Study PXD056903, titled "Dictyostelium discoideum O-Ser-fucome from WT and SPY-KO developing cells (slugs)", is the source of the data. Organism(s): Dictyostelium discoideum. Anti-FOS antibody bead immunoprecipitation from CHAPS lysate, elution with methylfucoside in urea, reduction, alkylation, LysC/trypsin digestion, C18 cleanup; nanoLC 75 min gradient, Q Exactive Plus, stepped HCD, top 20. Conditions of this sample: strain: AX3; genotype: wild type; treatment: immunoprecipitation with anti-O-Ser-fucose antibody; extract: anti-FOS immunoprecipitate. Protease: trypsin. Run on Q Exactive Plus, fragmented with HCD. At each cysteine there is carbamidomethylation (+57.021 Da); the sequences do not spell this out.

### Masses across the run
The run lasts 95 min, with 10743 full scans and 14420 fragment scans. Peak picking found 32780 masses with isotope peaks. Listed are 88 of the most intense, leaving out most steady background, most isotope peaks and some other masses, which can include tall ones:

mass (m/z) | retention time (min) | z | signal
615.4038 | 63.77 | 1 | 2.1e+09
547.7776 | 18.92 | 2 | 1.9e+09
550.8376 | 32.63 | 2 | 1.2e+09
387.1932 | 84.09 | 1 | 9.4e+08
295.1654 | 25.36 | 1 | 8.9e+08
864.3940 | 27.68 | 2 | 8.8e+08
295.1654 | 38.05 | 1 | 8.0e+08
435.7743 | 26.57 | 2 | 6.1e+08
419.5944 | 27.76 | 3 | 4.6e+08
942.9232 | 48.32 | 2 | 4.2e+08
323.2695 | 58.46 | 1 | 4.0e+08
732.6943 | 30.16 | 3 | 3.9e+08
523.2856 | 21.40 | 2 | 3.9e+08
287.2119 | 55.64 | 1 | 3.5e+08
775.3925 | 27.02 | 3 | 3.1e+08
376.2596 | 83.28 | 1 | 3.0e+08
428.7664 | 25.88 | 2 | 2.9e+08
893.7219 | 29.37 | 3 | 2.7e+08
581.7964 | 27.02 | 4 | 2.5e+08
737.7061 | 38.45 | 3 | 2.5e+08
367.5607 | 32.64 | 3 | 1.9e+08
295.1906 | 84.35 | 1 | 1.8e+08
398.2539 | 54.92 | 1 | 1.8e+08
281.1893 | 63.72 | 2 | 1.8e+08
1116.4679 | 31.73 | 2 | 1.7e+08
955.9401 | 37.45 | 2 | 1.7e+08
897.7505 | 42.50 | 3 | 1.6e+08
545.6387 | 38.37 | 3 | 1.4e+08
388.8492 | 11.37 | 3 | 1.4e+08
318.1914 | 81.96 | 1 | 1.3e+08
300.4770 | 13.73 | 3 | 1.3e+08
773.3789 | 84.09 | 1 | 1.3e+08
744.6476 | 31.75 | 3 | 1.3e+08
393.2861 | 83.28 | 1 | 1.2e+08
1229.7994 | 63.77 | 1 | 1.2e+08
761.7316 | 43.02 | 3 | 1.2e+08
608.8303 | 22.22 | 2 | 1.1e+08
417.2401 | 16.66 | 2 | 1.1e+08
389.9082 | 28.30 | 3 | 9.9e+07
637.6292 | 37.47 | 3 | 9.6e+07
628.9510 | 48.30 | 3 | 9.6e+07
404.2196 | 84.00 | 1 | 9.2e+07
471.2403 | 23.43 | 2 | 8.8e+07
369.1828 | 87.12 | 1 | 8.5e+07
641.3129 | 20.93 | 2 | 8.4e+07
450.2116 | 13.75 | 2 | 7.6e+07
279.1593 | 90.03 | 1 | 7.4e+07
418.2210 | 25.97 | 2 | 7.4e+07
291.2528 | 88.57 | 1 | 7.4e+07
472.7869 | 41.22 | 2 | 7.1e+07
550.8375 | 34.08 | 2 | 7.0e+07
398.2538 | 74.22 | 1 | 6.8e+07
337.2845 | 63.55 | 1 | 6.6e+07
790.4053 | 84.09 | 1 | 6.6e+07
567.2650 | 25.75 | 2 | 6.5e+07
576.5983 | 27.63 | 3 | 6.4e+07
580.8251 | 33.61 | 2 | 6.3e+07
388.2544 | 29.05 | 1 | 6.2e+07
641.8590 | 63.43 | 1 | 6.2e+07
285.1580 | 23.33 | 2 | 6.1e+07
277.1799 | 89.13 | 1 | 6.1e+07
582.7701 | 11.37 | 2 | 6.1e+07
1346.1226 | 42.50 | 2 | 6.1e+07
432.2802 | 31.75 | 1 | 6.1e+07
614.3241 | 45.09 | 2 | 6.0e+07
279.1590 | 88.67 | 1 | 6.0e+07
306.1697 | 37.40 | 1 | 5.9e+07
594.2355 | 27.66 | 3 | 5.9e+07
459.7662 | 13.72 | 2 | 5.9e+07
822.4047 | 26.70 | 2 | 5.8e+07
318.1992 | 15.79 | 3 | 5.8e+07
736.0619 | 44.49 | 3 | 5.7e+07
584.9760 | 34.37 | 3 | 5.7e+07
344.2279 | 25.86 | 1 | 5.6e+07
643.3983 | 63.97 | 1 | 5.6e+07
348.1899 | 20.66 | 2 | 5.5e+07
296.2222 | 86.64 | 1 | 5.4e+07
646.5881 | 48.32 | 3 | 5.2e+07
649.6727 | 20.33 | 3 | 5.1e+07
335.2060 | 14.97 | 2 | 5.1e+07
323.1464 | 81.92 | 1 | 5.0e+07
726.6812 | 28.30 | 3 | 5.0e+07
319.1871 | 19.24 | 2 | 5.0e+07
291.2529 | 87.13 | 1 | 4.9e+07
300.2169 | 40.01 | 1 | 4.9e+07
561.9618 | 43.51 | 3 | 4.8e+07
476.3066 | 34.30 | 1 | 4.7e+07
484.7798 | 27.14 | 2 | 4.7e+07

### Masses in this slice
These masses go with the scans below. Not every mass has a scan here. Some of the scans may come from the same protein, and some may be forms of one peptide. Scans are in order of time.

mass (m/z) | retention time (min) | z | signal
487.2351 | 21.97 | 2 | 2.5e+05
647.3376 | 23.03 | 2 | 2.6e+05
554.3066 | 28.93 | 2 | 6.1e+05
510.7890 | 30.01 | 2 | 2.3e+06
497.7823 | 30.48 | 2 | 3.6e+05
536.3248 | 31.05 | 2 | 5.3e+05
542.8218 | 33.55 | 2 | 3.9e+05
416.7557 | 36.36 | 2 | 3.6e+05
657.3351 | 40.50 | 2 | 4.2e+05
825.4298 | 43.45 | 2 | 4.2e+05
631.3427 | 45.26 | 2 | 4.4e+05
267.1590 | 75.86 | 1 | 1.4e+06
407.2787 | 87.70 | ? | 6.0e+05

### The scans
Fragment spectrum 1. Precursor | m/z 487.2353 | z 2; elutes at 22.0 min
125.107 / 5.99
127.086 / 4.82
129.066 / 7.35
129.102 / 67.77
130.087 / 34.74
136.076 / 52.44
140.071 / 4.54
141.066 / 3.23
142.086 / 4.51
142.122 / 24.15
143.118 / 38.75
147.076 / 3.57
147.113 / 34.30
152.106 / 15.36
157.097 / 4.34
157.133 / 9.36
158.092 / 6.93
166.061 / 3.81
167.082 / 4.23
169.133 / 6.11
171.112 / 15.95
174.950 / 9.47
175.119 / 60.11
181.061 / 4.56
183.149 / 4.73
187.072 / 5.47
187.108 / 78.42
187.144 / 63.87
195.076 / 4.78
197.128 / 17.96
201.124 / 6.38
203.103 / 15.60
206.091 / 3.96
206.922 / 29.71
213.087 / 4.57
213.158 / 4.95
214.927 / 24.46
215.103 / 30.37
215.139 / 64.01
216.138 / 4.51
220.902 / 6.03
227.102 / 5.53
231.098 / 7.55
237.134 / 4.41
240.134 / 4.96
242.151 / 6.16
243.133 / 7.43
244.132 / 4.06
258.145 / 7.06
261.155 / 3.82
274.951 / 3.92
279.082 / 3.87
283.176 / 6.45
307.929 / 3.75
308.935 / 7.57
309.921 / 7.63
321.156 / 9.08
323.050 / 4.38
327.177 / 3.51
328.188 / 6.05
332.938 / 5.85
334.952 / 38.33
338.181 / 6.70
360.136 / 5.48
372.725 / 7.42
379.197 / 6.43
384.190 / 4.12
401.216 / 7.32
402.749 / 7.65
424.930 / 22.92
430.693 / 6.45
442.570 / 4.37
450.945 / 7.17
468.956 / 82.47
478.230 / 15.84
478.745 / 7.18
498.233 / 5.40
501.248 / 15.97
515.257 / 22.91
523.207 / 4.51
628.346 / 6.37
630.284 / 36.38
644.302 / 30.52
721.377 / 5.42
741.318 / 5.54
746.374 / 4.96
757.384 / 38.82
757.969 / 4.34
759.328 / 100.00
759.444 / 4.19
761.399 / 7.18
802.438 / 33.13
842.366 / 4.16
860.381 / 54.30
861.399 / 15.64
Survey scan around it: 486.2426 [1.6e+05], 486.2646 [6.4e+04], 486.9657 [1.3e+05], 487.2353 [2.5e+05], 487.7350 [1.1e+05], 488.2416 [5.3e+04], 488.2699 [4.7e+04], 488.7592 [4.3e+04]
First choice: LTEEYYR (confident)
Marked peaks: 136.076 is immonium Y | 158.092 is y1-NH3 | 175.119 is y1 | 187.144 is a2 | 197.128 is b2-H2O | 215.139 is b2 | 321.156 is y2-NH3 | 338.181 is y2 | 430.693 is y6++ | 478.230 is precursor-H2O++ | 501.248 is y3 | 523.207 is int. TEEY | 630.284 is y4 | 741.318 is y5-H2O | 759.328 is y5 | 842.366 is y6-H2O | 860.381 is y6

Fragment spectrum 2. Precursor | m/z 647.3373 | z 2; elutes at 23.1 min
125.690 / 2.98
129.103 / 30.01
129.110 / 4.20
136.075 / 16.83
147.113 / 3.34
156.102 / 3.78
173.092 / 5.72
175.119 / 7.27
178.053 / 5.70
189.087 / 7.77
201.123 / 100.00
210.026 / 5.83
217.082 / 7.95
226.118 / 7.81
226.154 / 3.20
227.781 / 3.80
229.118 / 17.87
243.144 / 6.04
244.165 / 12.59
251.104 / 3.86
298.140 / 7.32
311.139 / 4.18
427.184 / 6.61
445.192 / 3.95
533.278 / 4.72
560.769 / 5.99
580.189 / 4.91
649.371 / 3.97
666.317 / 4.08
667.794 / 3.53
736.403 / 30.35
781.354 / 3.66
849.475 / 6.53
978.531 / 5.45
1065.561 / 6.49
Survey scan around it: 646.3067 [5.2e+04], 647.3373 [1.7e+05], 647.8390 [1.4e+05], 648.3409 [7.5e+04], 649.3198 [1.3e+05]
First choice: DISEISYNKPK (confident)
Marked peaks: 129.103 is y1-H2O | 136.075 is immonium Y | 147.113 is y1 | 189.087 is int. SE-CO | 201.123 is a2 | 217.082 is int. SE | 226.154 is y2-H2O | 229.118 is b2 | 243.144 is int. NK | 244.165 is y2 | 251.104 is int. SY | 298.140 is b3-H2O | 427.184 is b4-H2O | 445.192 is b4 | 533.278 is y9++ | 649.371 is y5 | 736.403 is y6 | 849.475 is y7 | 978.531 is y8 | 1065.561 is y9

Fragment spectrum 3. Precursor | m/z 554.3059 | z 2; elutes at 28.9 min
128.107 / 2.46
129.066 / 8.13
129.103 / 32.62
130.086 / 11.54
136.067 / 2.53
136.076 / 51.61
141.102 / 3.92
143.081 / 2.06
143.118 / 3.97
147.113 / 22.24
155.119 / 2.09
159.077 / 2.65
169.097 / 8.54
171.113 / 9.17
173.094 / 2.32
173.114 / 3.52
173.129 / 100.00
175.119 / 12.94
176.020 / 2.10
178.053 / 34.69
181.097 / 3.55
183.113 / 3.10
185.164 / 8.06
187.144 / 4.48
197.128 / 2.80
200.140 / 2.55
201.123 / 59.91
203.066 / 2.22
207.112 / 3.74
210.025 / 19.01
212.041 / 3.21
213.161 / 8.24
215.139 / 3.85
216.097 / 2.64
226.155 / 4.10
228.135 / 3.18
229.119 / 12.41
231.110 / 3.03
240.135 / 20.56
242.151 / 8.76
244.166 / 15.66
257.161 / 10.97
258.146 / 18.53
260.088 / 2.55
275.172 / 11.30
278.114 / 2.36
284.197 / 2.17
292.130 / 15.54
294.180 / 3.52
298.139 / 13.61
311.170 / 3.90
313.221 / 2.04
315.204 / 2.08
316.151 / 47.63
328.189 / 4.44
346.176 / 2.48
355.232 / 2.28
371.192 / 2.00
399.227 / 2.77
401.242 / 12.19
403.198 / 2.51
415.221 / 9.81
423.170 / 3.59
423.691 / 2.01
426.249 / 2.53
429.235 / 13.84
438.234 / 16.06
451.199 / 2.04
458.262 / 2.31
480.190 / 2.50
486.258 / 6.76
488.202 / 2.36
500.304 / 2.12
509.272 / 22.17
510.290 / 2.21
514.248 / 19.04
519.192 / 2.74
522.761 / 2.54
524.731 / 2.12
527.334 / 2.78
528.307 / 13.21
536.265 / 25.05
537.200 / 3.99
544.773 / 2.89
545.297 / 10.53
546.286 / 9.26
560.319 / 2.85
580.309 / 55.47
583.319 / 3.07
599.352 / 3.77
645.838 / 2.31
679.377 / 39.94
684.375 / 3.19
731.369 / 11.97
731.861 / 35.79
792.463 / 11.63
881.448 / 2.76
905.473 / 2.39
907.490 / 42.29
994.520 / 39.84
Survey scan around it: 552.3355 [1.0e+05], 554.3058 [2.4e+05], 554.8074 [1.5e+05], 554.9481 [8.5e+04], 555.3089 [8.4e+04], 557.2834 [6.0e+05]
First choice: ISDLVAAYQK (confident)
Marked peaks: 129.103 is y1-H2O | 130.086 is y1-NH3 | 136.076 is immonium Y | 143.081 is int. AA | 143.118 is int. VA-CO | 147.113 is y1 | 171.113 is int. VA | 173.129 is a2 | 183.113 is b2-H2O | 185.164 is int. LV-CO | 201.123 is b2 | 203.066 is int. SD | 213.161 is int. LV | 229.119 is int. DL | 242.151 is int. VAA | 257.161 is y2-H2O | 258.146 is y2-NH3 | 275.172 is y2 | 284.197 is int. LVA | 292.130 is int. YQ | 298.139 is b3-H2O | 316.151 is b3 | 328.189 is int. DLV | 355.232 is int. LVAA | 399.227 is int. DLVA | 401.242 is a4 | 415.221 is int. SDLV | 429.235 is b4 | 438.234 is y3 | 509.272 is y4 | 510.290 is b5-H2O | 528.307 is b5 | 545.297 is precursor-H2O++ | 580.309 is y5 | 679.377 is y6 | 792.463 is y7 | 907.490 is y8 | 994.520 is y9

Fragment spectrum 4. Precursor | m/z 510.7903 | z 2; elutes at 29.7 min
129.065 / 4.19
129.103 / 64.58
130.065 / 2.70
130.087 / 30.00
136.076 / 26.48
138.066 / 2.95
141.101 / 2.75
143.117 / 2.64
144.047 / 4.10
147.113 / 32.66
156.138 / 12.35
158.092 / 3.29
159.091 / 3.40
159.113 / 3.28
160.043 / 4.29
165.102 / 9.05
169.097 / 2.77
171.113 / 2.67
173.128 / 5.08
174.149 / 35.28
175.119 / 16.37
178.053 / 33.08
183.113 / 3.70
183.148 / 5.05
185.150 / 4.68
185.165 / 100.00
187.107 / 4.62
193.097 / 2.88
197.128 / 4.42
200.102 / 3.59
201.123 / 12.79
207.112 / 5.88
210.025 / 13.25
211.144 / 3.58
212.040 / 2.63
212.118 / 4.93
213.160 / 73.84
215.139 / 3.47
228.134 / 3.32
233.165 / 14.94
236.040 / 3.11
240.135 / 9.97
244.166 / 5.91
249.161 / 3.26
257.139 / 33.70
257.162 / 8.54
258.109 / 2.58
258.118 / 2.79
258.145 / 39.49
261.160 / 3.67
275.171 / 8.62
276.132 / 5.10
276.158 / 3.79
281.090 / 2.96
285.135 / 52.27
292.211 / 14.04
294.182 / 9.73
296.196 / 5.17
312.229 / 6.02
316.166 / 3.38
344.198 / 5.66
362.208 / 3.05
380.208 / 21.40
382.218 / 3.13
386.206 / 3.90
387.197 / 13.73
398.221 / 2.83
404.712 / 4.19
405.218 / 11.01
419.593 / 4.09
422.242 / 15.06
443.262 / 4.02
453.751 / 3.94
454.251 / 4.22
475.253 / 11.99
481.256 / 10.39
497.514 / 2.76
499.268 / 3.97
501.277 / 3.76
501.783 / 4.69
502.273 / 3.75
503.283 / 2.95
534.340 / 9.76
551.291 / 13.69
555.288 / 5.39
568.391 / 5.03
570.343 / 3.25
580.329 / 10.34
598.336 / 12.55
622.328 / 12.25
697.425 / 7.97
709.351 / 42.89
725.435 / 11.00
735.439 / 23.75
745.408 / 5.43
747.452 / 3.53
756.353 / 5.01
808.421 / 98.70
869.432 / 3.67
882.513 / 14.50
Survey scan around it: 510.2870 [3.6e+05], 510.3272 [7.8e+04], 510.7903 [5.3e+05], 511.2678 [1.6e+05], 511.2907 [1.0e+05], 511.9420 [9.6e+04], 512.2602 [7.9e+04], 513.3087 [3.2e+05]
First choice: LVVSFAQEK (confident)
Marked peaks: 129.103 is y1-H2O | 130.087 is y1-NH3 | 147.113 is y1 | 185.165 is a2 | 213.160 is b2 | 258.145 is y2-H2O | 276.158 is y2 | 312.229 is b3 | 386.206 is y3-H2O | 404.712 is y7++ | 454.251 is y8++ | 475.253 is y4 | 501.783 is precursor-H2O++ | 502.273 is precursor-NH3++ | 622.328 is y5 | 709.351 is y6 | 808.421 is y7
Further peaks fit a co-eluting peptide: HFLTVFQK, 2+, precursor 510.29. Ions: 275.171 is y2 | 285.135 is b2 | 398.221 is b3 | 422.242 is y3 | 499.268 is b4 | 598.336 is b5 | 735.439 is y6 | 745.408 is b6 | 882.513 is y7

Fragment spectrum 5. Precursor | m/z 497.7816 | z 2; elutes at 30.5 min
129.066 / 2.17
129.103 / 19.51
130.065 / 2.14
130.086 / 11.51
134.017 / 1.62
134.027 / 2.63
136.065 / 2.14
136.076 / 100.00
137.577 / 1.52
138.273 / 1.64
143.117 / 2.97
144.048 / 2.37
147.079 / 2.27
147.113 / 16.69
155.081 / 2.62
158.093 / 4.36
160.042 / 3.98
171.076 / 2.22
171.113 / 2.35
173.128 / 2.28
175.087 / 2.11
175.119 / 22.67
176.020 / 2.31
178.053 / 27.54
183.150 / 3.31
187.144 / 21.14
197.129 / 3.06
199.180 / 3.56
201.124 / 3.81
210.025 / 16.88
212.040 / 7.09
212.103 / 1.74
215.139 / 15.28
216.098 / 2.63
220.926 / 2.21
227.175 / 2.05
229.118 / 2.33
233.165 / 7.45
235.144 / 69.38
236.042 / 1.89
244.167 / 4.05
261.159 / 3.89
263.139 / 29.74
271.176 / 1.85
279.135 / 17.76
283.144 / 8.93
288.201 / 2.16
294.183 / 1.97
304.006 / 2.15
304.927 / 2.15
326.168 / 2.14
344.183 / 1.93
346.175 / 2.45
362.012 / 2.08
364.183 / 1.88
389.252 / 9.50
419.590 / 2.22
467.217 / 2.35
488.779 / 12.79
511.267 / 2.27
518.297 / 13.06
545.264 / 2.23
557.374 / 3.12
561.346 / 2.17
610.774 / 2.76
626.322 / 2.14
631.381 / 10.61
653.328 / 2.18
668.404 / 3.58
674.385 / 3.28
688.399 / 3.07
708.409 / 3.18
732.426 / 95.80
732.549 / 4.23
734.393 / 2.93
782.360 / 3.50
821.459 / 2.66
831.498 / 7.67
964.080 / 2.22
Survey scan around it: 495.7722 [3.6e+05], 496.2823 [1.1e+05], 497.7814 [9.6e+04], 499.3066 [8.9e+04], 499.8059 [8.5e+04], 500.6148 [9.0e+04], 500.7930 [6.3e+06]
First choice: YVTLETIR (confident)
Marked peaks: 136.076 is immonium Y | 158.093 is y1-NH3 | 173.128 is int. VT-CO | 175.119 is y1 | 187.144 is int. TL-CO | 197.129 is int. TL-H2O | 201.124 is int. VT | 215.139 is int. TL | 235.144 is a2 | 263.139 is b2 | 271.176 is y2-NH3 | 288.201 is y2 | 344.183 is int. TLE | 346.175 is b3-H2O | 364.183 is b3 | 389.252 is y3 | 488.779 is precursor-H2O++ | 518.297 is y4 | 631.381 is y5 | 732.426 is y6 | 831.498 is y7

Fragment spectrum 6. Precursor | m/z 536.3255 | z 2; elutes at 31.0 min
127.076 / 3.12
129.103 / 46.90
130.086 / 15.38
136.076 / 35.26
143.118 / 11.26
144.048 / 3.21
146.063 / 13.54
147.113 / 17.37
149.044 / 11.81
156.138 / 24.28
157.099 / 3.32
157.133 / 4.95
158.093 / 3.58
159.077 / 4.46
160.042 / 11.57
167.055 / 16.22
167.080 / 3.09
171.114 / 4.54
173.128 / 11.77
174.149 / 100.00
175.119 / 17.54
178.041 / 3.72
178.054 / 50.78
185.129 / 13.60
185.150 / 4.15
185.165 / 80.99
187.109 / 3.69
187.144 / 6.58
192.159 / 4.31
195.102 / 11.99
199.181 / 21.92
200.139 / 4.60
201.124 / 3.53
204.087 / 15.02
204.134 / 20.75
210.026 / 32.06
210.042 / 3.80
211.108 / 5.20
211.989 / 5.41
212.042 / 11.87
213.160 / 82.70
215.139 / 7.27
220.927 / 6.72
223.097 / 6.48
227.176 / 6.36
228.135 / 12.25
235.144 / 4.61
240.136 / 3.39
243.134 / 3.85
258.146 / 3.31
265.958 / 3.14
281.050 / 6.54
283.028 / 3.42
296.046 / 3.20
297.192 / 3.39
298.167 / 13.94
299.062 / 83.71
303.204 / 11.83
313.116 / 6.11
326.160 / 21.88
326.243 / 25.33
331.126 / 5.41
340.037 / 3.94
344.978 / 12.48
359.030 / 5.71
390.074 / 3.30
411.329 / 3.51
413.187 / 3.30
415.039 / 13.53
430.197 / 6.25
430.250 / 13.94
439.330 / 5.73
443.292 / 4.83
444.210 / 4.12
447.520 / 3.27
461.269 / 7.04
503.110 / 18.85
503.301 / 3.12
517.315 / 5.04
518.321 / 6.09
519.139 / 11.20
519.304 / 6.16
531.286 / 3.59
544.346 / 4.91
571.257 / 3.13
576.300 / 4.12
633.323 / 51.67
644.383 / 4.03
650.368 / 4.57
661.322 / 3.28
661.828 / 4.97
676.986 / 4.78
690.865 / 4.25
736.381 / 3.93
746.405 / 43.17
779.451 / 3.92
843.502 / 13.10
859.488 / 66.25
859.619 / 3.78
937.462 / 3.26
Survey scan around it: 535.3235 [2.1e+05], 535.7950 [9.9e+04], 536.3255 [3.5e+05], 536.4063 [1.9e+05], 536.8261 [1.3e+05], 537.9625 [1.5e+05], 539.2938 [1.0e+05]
First choice: IVIIGDSAVGK (confident)
Marked peaks: 129.103 is y1-H2O | 130.086 is y1-NH3 | 147.113 is y1 | 185.165 is a2 | 187.109 is y2-NH3 | 204.134 is y2 | 213.160 is b2 | 228.135 is int. AVG | 240.136 is int. SAV-H2O | 258.146 is int. SAV | 303.204 is y3 | 326.243 is b3 | 331.126 is int. GDSA | 430.250 is y9++ | 439.330 is b4 | 461.269 is y5 | 576.300 is y6 | 633.323 is y7 | 746.405 is y8 | 859.488 is y9

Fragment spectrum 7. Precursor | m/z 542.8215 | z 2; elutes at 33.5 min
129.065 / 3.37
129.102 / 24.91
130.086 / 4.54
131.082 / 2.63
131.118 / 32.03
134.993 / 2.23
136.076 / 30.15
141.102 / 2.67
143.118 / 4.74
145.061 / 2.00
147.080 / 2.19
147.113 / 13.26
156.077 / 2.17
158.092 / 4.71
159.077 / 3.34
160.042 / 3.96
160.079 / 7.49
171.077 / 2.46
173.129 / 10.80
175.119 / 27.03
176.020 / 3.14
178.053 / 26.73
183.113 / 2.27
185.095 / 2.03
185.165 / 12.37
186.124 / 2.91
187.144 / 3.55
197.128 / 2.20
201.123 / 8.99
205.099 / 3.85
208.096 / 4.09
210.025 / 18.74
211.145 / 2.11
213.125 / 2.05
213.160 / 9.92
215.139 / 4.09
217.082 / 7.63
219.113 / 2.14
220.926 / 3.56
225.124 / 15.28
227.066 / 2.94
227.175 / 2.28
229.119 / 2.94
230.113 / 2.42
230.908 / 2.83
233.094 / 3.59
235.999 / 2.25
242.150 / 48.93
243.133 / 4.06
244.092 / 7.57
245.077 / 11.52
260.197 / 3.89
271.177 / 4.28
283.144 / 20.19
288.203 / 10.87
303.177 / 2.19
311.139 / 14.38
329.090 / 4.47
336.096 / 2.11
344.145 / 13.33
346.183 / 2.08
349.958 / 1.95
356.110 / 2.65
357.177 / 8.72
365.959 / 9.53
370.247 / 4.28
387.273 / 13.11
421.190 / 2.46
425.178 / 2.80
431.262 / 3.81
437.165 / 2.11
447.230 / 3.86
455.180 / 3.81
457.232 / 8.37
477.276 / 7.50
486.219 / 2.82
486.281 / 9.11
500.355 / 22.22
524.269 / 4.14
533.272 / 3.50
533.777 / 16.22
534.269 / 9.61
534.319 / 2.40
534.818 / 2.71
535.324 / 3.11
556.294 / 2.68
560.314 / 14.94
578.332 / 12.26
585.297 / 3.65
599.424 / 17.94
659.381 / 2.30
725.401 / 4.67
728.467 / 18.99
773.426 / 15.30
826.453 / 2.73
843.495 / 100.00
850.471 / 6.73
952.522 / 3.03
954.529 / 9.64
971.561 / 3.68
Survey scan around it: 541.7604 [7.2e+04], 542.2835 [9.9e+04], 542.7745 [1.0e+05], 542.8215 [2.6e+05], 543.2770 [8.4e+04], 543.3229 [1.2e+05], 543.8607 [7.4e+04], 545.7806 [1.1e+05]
First choice: LQDEVIVLR (confident)
Marked peaks: 158.092 is y1-NH3 | 175.119 is y1 | 225.124 is b2-NH3 | 242.150 is b2 | 271.177 is y2-NH3 | 288.203 is y2 | 344.145 is int. DEV | 357.177 is b3 | 370.247 is y3-NH3 | 387.273 is y3 | 457.232 is int. DEVI | 477.276 is y8-H2O++ | 486.219 is b4 | 486.281 is y8++ | 500.355 is y4 | 599.424 is y5 | 728.467 is y6 | 843.495 is y7 | 954.529 is y8-NH3 | 971.561 is y8
Further peaks fit a co-eluting peptide: GSNTFFGNLK, 2+, precursor 542.78. Ions: 145.061 is b2 | 147.113 is y1 | 260.197 is y2 | 431.262 is y4 | 578.332 is y5 | 725.401 is y6 | 826.453 is y7

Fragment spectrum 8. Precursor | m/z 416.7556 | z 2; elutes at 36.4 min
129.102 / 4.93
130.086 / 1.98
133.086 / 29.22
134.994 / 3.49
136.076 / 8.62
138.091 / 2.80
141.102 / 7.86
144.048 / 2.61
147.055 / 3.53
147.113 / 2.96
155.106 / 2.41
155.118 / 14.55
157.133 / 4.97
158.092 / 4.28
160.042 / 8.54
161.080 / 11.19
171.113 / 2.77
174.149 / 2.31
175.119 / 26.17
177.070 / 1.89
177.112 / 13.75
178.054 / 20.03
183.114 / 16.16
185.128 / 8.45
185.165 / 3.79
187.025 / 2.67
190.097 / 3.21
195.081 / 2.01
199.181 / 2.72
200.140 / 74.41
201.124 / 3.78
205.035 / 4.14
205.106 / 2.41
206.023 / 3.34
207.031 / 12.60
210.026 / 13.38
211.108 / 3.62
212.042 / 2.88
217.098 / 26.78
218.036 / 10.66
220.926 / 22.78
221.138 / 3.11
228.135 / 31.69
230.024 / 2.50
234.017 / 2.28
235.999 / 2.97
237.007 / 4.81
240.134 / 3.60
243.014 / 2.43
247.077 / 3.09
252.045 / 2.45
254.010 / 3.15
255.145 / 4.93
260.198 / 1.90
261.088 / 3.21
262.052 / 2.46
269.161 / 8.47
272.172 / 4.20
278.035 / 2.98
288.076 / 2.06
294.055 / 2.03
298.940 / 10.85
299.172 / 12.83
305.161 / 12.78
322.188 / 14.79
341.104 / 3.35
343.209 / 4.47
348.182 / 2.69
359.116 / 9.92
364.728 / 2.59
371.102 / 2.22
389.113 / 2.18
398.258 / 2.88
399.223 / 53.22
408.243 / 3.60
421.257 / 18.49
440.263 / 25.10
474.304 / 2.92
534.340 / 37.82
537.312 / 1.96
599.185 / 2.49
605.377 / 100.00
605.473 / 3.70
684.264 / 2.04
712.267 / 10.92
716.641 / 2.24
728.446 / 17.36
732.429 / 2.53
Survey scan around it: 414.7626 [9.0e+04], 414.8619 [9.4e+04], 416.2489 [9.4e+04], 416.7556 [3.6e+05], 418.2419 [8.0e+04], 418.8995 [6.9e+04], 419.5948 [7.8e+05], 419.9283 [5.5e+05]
First choice: NLALVFR (confident)
Marked peaks: 158.092 is y1-NH3 | 175.119 is y1 | 200.140 is a2 | 211.108 is b2-NH3 | 228.135 is b2 | 299.172 is b3 | 305.161 is y2-NH3 | 322.188 is y2 | 408.243 is precursor-NH3++ | 421.257 is y3 | 534.340 is y4 | 605.377 is y5

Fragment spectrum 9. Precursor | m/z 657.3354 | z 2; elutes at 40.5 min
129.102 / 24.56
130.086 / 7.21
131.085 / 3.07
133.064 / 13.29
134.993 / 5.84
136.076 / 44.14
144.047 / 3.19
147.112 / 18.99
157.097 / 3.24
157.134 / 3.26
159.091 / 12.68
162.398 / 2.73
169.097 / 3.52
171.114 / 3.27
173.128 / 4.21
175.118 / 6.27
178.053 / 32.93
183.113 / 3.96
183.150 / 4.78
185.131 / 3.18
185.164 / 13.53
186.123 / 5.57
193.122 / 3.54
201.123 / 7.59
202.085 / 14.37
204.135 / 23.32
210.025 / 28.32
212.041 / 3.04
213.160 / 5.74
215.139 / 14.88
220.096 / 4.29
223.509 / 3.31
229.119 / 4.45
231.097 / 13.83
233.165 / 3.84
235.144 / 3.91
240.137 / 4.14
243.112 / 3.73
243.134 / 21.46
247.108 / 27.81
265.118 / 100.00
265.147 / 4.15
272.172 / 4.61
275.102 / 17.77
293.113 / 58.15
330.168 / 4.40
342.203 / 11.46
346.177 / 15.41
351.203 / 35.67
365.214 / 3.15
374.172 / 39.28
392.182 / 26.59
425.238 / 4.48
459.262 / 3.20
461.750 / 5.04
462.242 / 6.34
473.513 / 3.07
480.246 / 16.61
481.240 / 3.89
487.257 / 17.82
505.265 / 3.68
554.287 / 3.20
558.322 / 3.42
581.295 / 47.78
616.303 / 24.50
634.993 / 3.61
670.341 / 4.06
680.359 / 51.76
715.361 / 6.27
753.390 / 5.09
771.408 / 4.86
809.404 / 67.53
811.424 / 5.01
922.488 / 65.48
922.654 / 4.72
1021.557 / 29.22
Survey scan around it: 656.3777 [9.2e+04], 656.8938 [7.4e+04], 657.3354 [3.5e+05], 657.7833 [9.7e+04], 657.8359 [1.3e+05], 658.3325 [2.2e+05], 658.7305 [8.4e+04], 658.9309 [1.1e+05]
First choice: EYVLEVTEFGK (confident)
Marked peaks: 129.102 is y1-H2O | 130.086 is y1-NH3 | 136.076 is immonium Y | 147.112 is y1 | 173.128 is int. VT-CO | 183.113 is int. VT-H2O | 185.164 is int. VL-CO | 186.123 is y2-H2O | 201.123 is int. VT | 204.135 is y2 | 213.160 is int. VL | 215.139 is int. LE-CO | 229.119 is int. EV | 231.097 is int. TE | 243.134 is int. LE | 265.118 is a2 | 275.102 is b2-H2O | 293.113 is b2 | 330.168 is int. EVT | 342.203 is int. VLE | 351.203 is y3 | 374.172 is b3-H2O | 392.182 is b3 | 461.750 is y8++ | 480.246 is y4 | 487.257 is b4-H2O | 505.265 is b4 | 581.295 is y5 | 616.303 is b5-H2O | 680.359 is y6 | 715.361 is b6-H2O | 809.404 is y7 | 922.488 is y8 | 1021.557 is y9

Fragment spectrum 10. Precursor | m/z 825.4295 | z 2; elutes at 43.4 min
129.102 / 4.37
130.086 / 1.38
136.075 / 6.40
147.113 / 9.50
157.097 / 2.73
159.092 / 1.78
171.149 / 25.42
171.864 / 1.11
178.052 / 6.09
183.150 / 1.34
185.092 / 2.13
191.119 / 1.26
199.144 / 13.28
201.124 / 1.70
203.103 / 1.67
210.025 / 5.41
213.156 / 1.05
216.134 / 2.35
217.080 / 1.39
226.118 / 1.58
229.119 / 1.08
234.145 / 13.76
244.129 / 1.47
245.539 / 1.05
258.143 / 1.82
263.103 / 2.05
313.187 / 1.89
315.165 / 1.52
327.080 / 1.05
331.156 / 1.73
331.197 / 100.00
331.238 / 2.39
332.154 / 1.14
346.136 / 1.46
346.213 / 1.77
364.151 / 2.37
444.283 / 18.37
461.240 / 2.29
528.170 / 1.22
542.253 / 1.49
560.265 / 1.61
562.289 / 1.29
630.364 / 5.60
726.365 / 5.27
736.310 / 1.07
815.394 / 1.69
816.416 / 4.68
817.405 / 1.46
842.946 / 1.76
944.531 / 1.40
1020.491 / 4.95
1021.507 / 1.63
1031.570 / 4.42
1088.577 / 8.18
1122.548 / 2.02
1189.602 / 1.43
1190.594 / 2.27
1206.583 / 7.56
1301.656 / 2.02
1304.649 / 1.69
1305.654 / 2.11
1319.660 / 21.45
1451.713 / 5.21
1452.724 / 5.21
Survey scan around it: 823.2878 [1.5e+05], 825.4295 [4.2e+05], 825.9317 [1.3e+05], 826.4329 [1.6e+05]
First choice: VVFDTGSSNLWIPSK (confident)
Marked peaks: 129.102 is y1-H2O | 130.086 is y1-NH3 | 147.113 is y1 | 157.097 is int. PS-CO | 159.092 is immonium W | 171.149 is a2 | 185.092 is int. PS | 199.144 is b2 | 216.134 is y2-H2O | 217.080 is int. DT | 234.145 is y2 | 263.103 is int. FD | 313.187 is y3-H2O | 315.165 is int. SNL | 331.197 is y3 | 346.136 is int. GSSN | 346.213 is b3 | 364.151 is int. FDT | 444.283 is y4 | 461.240 is b4 | 562.289 is b5 | 630.364 is y5 | 726.365 is y13++ | 816.416 is precursor-H2O++ | 944.531 is y8 | 1020.491 is b10 | 1031.570 is y9 | 1088.577 is y10 | 1189.602 is y11 | 1206.583 is b11 | 1301.656 is b12-H2O | 1304.649 is y12 | 1305.654 is y12 M+1 | 1319.660 is b12 | 1451.713 is y13 | 1452.724 is y13 M+1

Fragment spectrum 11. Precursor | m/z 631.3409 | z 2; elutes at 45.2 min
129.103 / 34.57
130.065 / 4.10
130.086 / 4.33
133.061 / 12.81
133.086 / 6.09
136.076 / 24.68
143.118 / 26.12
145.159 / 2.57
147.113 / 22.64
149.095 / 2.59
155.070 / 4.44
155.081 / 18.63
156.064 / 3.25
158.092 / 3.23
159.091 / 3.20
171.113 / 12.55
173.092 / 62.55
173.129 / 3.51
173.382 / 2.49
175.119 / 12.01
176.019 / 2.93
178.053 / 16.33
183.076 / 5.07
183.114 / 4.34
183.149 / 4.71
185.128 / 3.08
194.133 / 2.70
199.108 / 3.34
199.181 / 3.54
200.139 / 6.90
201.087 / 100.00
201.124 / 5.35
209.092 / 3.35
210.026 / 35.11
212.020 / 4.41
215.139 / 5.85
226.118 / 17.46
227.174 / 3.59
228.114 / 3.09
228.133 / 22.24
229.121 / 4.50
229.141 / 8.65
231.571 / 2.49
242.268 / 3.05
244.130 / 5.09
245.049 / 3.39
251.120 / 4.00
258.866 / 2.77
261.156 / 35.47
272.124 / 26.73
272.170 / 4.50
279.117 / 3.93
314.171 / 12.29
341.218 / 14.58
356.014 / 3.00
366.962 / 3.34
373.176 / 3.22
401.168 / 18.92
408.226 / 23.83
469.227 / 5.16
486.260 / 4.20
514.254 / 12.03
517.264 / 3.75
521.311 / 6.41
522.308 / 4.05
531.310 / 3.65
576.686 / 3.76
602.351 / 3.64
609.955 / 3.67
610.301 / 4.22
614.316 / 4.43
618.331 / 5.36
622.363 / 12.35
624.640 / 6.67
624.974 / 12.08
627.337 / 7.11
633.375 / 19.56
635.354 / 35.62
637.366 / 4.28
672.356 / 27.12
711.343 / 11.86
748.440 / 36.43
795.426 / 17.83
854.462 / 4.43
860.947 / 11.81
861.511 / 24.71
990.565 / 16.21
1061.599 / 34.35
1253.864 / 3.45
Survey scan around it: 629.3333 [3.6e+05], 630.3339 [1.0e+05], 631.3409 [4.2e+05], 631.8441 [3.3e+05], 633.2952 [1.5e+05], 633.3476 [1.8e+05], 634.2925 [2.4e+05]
First choice: AEAELLNLFNK (confident)
Marked peaks: 129.103 is y1-H2O | 130.086 is y1-NH3 | 147.113 is y1 | 173.092 is a2 | 183.076 is b2-H2O | 199.181 is int. LL-CO | 200.139 is int. LN-CO | 201.087 is b2 | 227.174 is int. LL | 228.133 is int. LN | 244.130 is a3 | 261.156 is y2 | 272.124 is b3 | 314.171 is int. AEL | 341.218 is int. LLN | 401.168 is b4 | 408.226 is y3 | 486.260 is a5 | 514.254 is b5 | 521.311 is y4 | 531.310 is y9++ | 618.331 is y5-NH3 | 627.337 is b6 | 635.354 is y5 | 748.440 is y6 | 854.462 is b8 | 861.511 is y7 | 990.565 is y8 | 1061.599 is y9

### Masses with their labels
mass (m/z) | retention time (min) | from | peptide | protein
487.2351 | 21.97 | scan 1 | LTEEYYR | arpD
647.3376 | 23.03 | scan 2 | DISEISYNKPK | arpD
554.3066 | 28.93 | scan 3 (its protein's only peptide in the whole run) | ISDLVAAYQK | Uncharacterized protein (Q54J36) (rests on one peptide)
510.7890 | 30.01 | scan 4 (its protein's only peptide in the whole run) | LVVSFAQEK | RNA-binding region RNP-1 domain-containing protein (Q54KH9) (rests on one peptide)
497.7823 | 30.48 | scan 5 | YVTLETIR | arpD
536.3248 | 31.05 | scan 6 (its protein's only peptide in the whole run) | IVIIGDSAVGK | rab11C (rests on one peptide)
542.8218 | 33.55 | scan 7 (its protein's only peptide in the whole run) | LQDEVIVLR | rcdII (rests on one peptide)
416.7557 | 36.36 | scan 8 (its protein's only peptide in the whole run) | NLALVFR | RGS domain-containing protein (Q54S99) (rests on one peptide)
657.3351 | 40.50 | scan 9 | EYVLEVTEFGK | ctsD
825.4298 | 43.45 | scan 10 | VVFDTGSSNLWIPSK | ctsD
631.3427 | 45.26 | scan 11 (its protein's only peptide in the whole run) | AEAELLNLFNK | Uncharacterized protein (Q54LW2) (rests on one peptide)
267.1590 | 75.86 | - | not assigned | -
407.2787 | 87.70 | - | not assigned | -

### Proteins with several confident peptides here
- Scans 1, 2 and 5: 3 peptides of Actin-like protein 6A (arpD, Q54UQ7). These scans cover residues 201-207, 249-256 and 382-392 of its 440 residues.
- Scans 9 and 10: 2 peptides of Cathepsin D (ctsD, O76856). These scans cover residues 78-92 and 326-336 of its 383 residues.